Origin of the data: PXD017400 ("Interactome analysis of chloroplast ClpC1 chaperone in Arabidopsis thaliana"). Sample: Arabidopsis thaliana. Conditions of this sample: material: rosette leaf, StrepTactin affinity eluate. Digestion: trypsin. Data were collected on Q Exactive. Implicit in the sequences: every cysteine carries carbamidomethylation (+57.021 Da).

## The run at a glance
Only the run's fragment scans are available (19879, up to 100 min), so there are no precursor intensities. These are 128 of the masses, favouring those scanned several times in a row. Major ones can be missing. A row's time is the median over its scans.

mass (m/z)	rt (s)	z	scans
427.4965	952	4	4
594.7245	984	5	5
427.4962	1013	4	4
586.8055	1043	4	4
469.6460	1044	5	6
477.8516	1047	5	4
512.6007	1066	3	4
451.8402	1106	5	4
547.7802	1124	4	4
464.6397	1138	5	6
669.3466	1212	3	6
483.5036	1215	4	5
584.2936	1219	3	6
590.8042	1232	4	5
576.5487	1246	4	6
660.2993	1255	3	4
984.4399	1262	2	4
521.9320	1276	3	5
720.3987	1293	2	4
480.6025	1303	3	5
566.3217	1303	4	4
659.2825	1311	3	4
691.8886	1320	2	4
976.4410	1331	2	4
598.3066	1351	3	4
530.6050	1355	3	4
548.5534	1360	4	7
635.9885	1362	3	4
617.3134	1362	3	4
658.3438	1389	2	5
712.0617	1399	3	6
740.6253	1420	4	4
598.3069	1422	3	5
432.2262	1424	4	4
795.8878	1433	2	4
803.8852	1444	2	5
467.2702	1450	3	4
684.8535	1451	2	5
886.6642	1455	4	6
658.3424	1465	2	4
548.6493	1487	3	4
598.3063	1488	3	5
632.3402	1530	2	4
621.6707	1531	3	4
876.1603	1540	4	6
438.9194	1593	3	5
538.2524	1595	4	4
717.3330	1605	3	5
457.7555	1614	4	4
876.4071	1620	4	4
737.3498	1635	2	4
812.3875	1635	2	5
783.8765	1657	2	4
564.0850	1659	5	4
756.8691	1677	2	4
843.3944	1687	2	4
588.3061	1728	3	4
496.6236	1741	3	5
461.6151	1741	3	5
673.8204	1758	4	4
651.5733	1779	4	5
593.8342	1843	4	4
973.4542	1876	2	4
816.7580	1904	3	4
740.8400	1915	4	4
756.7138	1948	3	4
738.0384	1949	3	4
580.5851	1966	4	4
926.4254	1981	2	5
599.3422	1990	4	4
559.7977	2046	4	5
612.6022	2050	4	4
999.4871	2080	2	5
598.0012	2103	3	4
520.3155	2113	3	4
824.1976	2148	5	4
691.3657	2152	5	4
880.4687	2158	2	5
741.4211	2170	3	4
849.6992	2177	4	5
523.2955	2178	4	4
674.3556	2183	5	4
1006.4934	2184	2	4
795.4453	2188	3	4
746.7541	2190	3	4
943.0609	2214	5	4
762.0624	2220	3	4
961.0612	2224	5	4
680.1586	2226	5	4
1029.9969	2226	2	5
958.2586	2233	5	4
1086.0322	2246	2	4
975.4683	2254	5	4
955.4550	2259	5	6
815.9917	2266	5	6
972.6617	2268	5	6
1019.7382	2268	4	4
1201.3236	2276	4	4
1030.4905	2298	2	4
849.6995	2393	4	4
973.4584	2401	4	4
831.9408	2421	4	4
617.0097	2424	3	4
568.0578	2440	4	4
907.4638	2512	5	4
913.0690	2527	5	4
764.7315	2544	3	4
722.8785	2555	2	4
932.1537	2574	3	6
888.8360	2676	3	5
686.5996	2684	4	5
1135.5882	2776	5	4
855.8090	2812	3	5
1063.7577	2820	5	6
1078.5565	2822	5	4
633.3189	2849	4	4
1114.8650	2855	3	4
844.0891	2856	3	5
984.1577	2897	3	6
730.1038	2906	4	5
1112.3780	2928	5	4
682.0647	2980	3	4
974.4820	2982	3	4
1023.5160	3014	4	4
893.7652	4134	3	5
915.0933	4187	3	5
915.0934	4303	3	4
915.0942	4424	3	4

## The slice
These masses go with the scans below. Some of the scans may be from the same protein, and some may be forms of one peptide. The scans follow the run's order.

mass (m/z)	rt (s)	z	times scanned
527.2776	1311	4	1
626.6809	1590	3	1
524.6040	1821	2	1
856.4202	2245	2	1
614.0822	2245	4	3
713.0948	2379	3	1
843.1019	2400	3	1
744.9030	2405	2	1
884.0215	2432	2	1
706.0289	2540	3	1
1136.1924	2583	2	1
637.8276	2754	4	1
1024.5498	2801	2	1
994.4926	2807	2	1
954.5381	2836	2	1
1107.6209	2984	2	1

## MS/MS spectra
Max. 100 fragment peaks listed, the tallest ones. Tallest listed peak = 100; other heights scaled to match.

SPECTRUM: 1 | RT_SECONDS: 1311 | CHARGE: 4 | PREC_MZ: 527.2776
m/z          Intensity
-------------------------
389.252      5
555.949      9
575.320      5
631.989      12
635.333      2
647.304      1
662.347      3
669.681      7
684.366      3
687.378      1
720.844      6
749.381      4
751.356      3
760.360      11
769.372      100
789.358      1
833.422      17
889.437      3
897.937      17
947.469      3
Fragment matches:
389.25: y3
575.32: y5
662.35: y6
749.38: y7
647.30: y12^2
720.84: y13^2
769.37: y14^2
833.42: y15^2
555.95: y15^3
897.94: y16^2
947.47: y17^2
631.99: y17^3
669.68: y18^3
760.36: y14-H2O^2
889.44: y16-NH3^2
Matches:
1) VIVEKPFGRDSESSGELTR - firm
Source protein: Glucose-6-phosphate 1-dehydrogenase 1, chloroplastic (G6PD1, Q43727)

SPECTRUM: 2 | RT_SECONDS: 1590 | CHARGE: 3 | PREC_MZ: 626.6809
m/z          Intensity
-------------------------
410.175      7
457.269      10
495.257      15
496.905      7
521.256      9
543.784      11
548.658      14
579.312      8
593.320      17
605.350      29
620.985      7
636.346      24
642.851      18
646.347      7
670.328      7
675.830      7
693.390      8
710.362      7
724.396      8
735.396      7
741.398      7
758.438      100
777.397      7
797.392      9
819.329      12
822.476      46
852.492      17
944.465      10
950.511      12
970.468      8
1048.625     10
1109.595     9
Fragment matches:
495.26: y4
693.39: y6
758.44: y13^2
822.48: y14^2
543.78: b9^2
593.32: b10^2
642.85: b11^2
724.40: internal PLRLED
Matches:
1) SM(ox)KPLRLEDVVVGQYK - good
Source protein: Glucose-6-phosphate 1-dehydrogenase 1, chloroplastic (G6PD1, Q43727)

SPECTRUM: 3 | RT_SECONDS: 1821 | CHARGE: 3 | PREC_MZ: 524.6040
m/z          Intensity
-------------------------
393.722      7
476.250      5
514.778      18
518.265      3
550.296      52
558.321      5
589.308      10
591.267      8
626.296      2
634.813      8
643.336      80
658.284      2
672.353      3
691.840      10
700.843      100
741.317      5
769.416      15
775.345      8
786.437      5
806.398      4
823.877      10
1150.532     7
Fragment matches:
786.44: y6
393.72: y6^2
514.78: y8^2
550.30: y9^2
643.34: y10^2
700.84: y11^2
558.32: y4-NH3
672.35: y5-NH3
769.42: y6-NH3
634.81: y10-NH3^2
691.84: y11-H2O^2
518.27: parent-H2O^3
Matches:
1) GLDWANQPNPFRR isolated at M+1 - good
Source protein: hypothetical protein (AT9943_LOCUS93, A0A7G2DPA7)

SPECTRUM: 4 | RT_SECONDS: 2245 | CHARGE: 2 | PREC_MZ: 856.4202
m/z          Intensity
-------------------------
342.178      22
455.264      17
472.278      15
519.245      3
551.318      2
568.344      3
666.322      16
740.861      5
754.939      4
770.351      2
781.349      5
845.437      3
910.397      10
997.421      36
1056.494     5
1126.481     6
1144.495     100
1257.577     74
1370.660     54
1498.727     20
Fragment matches:
519.25: y5
666.32: y6
781.35: y7
910.40: y8
997.42: y9
1144.50: y10
1257.58: y11
1370.66: y12
1498.73: y13
342.18: b3
455.26: b4
568.34: b5
1126.48: y10-H2O
740.86: y13-H2O^2
551.32: b5-NH3
Matches:
1) NVQLIFSEDFGTEGR - firm
Source protein: Glucose-6-phosphate 1-dehydrogenase 1, chloroplastic (G6PD1, Q43727)

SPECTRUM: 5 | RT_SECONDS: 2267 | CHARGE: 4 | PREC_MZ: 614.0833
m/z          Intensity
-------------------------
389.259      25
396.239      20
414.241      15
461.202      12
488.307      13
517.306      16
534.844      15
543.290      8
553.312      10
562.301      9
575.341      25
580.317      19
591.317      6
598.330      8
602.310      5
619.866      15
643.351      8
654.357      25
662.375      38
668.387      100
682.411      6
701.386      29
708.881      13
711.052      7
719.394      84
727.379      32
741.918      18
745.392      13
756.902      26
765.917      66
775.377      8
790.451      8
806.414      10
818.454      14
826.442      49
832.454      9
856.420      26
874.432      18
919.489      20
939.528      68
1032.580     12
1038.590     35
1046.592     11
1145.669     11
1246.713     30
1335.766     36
Fragment matches:
517.31: y5
654.36: y6
826.44: y8
939.53: y9
1038.59: y10
619.87: y12^2
1335.77: y13
668.39: y13^2
741.92: y14^2
790.45: y15^2
414.24: b4
598.33: b6
745.39: b7
874.43: b8
919.49: y17-H2O^2
580.32: b6-H2O
727.38: b7-H2O
856.42: b8-H2O
461.20: internal PSFE
Matches:
1) EGKVPSFEPFPSLVLTAHGIEAK - firm
Source protein: Quinolinate synthase, chloroplastic (QS, Q9FGS4)

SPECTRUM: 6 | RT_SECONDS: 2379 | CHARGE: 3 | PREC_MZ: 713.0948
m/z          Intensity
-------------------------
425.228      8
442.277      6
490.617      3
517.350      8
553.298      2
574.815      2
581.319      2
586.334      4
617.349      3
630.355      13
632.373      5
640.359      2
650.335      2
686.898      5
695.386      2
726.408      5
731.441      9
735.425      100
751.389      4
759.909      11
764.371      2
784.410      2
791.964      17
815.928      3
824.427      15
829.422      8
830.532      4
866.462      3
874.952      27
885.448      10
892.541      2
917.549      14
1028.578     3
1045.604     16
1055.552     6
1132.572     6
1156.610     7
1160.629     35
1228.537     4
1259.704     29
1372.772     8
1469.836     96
Fragment matches:
517.35: y4
632.37: y5
731.44: y6
917.55: y8
1045.60: y9
1160.63: y10
1259.70: y11
630.36: y11^2
1372.77: y12
686.90: y12^2
1469.84: y13
735.43: y13^2
791.96: y14^2
1028.58: y9-NH3
726.41: y13-H2O^2
553.30: internal PIVDQ
Matches:
1) LLQSLIPIVDQSVVDKTIR - firm
Source protein: Serine/threonine-protein phosphatase 2A 65 kDa regulatory subunit A alpha isoform (PP2AA1, Q38845)

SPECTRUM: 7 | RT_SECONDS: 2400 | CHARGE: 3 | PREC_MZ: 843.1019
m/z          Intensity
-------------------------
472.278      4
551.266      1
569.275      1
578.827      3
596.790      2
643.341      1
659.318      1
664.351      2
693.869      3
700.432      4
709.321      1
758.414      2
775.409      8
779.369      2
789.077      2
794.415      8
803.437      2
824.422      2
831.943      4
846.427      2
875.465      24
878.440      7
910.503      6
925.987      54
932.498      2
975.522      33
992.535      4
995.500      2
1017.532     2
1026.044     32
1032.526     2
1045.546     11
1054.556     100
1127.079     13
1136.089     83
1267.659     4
Fragment matches:
700.43: y6
578.83: y10^2
643.34: y11^2
693.87: y12^2
775.41: y13^2
831.94: y14^2
875.47: y15^2
925.99: y16^2
975.52: y17^2
1026.04: y18^2
1054.56: y19^2
1136.09: y20^2
1017.53: y18-NH3^2
1045.55: y19-H2O^2
1127.08: y20-H2O^2
659.32: b7-H2O
Matches:
1) AGQYGTVTSLYTEANRDLVEAIR - firm
Source protein: DEAD-box ATP-dependent RNA helicase 22 (RH22, Q944S1)

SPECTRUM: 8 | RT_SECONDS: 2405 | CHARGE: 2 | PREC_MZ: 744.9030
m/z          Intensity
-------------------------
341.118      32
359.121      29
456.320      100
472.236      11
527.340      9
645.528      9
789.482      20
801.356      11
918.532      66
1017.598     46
Fragment matches:
456.32: y4
789.48: y7
918.53: y8
1017.60: y9
359.12: b3
Matches:
1) ENDLVESFVPLVK - good
Source protein: Serine/threonine-protein phosphatase 2A 65 kDa regulatory subunit A alpha isoform (PP2AA1, Q38845)

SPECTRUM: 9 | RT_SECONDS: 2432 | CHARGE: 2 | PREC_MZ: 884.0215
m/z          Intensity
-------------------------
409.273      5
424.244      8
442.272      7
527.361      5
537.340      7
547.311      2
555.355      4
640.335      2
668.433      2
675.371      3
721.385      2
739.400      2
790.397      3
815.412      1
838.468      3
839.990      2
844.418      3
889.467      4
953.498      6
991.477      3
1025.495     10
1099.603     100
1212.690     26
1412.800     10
Relative to scan 6, this peptide measures about 370.23 Da lighter. Shifted by that mass: scan 6's y8 to 547.31 (y5 here), y9 to 675.37 (y6 here), y10 to 790.40 (y7 here), y11 to 889.47 (y8 here), y13 to 1099.60 (y10 here).
Fragment matches:
547.31: y5
675.37: y6
790.40: y7
889.47: y8
1099.60: y10
1212.69: y11
1412.80: y13
442.27: b4
555.36: b5
668.43: b6
537.34: b5-H2O
527.36: a5
640.34: internal PIVDQS
Matches:
1) LLQSLIPIVDQSVVDK - firm
Source protein: Serine/threonine-protein phosphatase 2A 65 kDa regulatory subunit A alpha isoform (PP2AA1, Q38845)

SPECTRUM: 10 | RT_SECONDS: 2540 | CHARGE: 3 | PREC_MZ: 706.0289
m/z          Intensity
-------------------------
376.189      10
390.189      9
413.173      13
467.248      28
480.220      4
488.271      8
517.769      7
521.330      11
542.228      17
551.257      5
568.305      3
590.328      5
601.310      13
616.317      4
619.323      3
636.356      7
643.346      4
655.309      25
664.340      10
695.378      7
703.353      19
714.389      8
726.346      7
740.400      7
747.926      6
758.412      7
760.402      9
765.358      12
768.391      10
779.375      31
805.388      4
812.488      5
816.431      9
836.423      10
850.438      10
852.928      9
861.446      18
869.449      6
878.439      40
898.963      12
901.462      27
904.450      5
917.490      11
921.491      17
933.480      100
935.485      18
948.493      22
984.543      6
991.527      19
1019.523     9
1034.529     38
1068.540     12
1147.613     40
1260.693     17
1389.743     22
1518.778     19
Fragment matches:
636.36: y5
836.42: y7
933.48: y8
467.25: y8^2
1034.53: y9
517.77: y9^2
1147.61: y10
1260.69: y11
1389.74: y12
695.38: y12^2
1518.78: y13
852.93: y14^2
901.46: y15^2
601.31: y15^3
619.32: y5-NH3
542.23: internal PWEE
655.31: internal PWEEI
768.39: internal PWEEIL
Matches:
1) GWAPWEEILTPEADFARK - good
Source protein: Protein PLASTID TRANSCRIPTIONALLY ACTIVE 10 (PTAC10, F4JF21)

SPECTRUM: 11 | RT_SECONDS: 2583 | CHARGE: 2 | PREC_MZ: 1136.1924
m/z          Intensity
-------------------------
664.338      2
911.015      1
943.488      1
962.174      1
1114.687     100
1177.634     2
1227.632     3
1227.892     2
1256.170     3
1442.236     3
Fragment matches: no assignments
Matches: not identified

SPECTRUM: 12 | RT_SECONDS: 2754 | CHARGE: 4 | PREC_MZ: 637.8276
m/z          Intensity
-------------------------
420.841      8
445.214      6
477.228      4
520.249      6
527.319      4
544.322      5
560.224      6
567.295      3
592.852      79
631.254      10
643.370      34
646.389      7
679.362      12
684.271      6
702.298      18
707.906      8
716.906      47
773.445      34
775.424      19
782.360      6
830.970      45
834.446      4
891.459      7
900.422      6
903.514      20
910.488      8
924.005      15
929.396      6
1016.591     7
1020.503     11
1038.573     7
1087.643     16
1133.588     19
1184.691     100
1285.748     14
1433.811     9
Fragment matches:
646.39: y5
775.42: y6
903.51: y7
1016.59: y8
1087.64: y9
544.32: y9^2
1184.69: y10
592.85: y10^2
1285.75: y11
643.37: y11^2
716.91: y12^2
773.45: y13^2
830.97: y14^2
924.01: y15^2
560.22: b5
631.25: b6
702.30: b7
707.91: y12-H2O^2
684.27: b7-H2O
Matches:
1) SDELDAAWDLFTPALKELEEKK - firm
Source protein: Glucose-6-phosphate 1-dehydrogenase 1, chloroplastic (G6PD1, Q43727)

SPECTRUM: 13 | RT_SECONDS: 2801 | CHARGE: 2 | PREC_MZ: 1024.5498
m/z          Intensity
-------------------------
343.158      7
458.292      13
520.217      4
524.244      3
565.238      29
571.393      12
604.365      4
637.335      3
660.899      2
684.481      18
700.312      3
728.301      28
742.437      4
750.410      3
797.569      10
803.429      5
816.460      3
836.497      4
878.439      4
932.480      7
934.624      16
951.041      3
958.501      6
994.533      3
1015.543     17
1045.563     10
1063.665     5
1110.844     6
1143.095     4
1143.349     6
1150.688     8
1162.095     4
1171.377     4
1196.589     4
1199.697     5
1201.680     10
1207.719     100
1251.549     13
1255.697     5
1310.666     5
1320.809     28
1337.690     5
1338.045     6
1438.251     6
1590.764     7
Fragment matches: no assignments
Matches: not identified

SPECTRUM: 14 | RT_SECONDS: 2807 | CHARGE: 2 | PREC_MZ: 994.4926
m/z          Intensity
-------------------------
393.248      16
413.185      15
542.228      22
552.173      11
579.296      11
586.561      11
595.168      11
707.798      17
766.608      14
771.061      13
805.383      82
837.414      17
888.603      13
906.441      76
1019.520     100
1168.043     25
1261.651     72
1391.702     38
Against scan 10, this peptide measures about 128.09 Da lighter. Shifted by that mass, divided by the ion's charge: that scan's y8 to 805.38 (y7 here), y9 to 906.44 (y8 here), y10 to 1019.52 (y9 here), y12 to 1261.65 (y11 here), y15^2 to 837.41 (y14^2 here).
Fragment matches:
579.30: y5
805.38: y7
906.44: y8
1019.52: y9
1261.65: y11
837.41: y14^2
413.19: internal PWE
542.23: internal PWEE
Matches:
1) GWAPWEEILTPEADFAR - good
Source protein: Protein PLASTID TRANSCRIPTIONALLY ACTIVE 10 (PTAC10, F4JF21)

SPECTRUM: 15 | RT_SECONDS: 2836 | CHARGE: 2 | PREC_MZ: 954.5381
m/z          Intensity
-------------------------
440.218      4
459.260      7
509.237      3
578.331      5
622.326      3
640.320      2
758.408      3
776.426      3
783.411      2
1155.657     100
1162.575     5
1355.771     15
Fragment matches:
1155.66: y10
578.33: y10^2
1355.77: y12
440.22: b3
622.33: b5-H2O
Matches:
1) LYYLSIPPNIFVDVVR - tentative
Source protein: Glucose-6-phosphate 1-dehydrogenase 1, chloroplastic (G6PD1, Q43727), if the peptide is right

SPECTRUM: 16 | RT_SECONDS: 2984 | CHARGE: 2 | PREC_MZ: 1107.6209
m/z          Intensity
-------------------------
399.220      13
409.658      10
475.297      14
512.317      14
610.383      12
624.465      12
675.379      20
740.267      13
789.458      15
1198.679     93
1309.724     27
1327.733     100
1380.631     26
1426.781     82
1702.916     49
Fragment matches:
475.30: y4
1198.68: y11
1327.73: y12
1426.78: y13
1702.92: y15
399.22: b4
512.32: b5
675.38: b6
1309.72: y12-H2O
Matches:
1) GLEVLYLVEPIDEVAVQSLK - good
Source protein: Heat shock protein 90-6, mitochondrial (HSP90-6, F4JFN3)

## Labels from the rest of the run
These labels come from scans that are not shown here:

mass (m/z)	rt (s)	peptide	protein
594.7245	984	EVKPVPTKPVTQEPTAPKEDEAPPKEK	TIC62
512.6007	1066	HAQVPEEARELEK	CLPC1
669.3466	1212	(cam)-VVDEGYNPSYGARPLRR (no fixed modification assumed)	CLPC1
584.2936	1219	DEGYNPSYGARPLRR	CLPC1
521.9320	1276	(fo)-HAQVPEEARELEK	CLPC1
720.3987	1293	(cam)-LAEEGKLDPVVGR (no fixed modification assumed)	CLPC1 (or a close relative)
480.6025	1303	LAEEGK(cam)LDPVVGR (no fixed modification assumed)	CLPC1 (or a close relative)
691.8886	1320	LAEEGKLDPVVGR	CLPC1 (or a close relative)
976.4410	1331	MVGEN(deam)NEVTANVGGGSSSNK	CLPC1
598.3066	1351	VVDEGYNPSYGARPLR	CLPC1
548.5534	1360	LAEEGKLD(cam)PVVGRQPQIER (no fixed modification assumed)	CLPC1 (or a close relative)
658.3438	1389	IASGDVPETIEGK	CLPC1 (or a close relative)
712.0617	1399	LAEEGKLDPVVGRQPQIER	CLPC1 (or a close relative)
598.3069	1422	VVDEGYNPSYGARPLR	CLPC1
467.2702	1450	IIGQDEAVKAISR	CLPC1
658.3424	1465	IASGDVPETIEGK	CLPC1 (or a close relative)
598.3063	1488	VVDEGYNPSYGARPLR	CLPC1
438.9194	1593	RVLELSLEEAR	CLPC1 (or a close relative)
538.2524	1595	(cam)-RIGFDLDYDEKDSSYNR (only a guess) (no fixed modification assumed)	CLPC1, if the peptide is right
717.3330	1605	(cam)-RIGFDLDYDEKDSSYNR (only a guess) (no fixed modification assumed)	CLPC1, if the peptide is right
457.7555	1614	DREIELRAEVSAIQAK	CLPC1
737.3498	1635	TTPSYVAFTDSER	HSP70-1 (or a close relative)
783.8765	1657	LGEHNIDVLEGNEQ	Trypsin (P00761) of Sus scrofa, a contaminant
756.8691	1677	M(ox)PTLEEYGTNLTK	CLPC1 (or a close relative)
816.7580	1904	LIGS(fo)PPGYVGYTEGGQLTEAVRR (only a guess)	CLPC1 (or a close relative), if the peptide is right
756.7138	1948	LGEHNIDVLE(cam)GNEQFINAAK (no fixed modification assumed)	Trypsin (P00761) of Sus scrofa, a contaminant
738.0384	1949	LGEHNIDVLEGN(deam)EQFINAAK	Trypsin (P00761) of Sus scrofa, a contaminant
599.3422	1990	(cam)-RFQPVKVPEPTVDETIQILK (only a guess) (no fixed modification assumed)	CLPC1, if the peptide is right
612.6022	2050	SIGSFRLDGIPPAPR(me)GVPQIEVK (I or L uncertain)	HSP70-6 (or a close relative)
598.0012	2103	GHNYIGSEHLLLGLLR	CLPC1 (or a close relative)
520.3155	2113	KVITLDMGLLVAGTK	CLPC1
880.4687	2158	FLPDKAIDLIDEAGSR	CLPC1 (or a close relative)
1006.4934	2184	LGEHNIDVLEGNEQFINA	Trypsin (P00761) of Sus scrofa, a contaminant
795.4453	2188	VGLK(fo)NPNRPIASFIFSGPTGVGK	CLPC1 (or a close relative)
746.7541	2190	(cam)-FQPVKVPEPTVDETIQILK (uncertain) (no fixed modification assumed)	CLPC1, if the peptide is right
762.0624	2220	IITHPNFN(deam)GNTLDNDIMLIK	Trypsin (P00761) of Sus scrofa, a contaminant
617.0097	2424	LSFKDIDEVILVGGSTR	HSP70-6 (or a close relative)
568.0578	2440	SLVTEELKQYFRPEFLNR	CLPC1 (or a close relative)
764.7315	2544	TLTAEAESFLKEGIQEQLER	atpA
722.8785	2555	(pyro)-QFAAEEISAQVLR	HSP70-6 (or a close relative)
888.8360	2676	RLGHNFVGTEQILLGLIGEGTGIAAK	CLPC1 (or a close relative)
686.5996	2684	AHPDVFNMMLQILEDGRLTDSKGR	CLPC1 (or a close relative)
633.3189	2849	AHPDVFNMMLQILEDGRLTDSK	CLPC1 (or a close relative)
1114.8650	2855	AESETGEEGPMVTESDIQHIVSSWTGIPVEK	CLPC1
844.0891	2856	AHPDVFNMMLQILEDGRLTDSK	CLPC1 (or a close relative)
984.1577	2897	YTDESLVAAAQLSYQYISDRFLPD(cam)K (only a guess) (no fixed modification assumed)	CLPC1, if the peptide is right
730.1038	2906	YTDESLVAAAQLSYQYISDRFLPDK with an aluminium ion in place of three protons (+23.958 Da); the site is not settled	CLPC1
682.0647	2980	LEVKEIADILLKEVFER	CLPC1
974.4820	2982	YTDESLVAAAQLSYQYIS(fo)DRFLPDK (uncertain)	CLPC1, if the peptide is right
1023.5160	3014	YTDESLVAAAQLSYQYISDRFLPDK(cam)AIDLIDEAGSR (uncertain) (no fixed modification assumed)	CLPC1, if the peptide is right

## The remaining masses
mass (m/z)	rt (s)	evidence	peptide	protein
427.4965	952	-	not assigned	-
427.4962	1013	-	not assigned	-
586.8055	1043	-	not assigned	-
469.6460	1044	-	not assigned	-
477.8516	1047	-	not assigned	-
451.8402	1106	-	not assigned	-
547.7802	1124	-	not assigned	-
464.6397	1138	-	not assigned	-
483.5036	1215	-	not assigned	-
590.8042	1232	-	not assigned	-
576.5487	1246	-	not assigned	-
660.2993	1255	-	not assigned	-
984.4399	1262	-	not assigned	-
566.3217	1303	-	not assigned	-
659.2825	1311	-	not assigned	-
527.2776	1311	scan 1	VIVEKPFGRDSESSGELTR	G6PD1
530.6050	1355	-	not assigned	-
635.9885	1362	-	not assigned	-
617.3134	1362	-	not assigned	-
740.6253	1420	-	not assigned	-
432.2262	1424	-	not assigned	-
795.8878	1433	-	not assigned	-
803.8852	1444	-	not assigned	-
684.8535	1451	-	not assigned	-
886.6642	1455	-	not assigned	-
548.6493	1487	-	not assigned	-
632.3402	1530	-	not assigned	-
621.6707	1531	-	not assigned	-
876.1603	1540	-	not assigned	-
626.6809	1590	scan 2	SM(ox)KPLRLEDVVVGQYK	G6PD1
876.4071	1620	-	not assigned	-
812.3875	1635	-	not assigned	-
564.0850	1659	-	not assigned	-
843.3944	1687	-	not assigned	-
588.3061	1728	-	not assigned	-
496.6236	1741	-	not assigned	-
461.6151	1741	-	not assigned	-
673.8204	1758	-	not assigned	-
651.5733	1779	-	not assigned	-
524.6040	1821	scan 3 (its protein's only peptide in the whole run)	GLDWANQPNPFRR isolated at M+1	hypothetical protein (A0A7G2DPA7) (rests on one peptide)
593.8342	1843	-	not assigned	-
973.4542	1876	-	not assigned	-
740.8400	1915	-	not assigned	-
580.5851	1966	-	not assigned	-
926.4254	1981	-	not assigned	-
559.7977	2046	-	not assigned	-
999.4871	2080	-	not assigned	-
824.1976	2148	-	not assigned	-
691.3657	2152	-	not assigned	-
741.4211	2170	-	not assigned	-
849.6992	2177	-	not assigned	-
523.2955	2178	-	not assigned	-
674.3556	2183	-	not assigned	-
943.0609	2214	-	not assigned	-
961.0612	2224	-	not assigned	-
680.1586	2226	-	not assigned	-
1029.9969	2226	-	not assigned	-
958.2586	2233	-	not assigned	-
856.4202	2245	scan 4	NVQLIFSEDFGTEGR	G6PD1
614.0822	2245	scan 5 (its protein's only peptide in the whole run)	EGKVPSFEPFPSLVLTAHGIEAK	QS (rests on one peptide)
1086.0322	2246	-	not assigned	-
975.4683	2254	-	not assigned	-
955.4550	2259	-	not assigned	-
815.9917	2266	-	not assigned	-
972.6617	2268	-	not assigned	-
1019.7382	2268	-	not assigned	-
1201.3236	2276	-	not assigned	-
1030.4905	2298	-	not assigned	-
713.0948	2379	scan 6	LLQSLIPIVDQSVVDKTIR	PP2AA1
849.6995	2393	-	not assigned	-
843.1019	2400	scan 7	AGQYGTVTSLYTEANRDLVEAIR	RH22
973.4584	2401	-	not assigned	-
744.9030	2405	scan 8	ENDLVESFVPLVK	PP2AA1
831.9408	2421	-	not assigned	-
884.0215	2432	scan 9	LLQSLIPIVDQSVVDK	PP2AA1
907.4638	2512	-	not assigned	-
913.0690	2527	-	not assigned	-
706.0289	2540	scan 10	GWAPWEEILTPEADFARK	PTAC10
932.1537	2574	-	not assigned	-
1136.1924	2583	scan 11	not assigned	-
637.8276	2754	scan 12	SDELDAAWDLFTPALKELEEKK	G6PD1
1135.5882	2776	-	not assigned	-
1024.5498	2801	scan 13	not assigned	-
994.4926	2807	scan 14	GWAPWEEILTPEADFAR	PTAC10
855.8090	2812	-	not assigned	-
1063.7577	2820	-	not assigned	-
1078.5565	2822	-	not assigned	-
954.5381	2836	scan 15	LYYLSIPPNIFVDVVR (uncertain)	G6PD1, if the peptide is right
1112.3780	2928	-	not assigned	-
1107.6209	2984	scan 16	GLEVLYLVEPIDEVAVQSLK	HSP90-6
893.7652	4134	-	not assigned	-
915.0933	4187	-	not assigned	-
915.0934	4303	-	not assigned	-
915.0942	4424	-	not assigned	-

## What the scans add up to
- Scans 1, 2, 4 and 12: 4 peptides of Glucose-6-phosphate 1-dehydrogenase 1, chloroplastic (G6PD1, Q43727). These scans cover residues 230-248, 295-309, 357-372 and 522-543 of its 576 residues. Scan 15 may belong here too.
- Scans 6, 8 and 9: 3 peptides of Serine/threonine-protein phosphatase 2A 65 kDa regulatory subunit A alpha isoform (PP2AA1, Q38845). These scans cover residues 119-131 and 537-555 of its 588 residues.
- Scans 10 and 14: 2 peptides of Protein PLASTID TRANSCRIPTIONALLY ACTIVE 10 (PTAC10, F4JF21). These scans cover residues 77-94 of its 668 residues.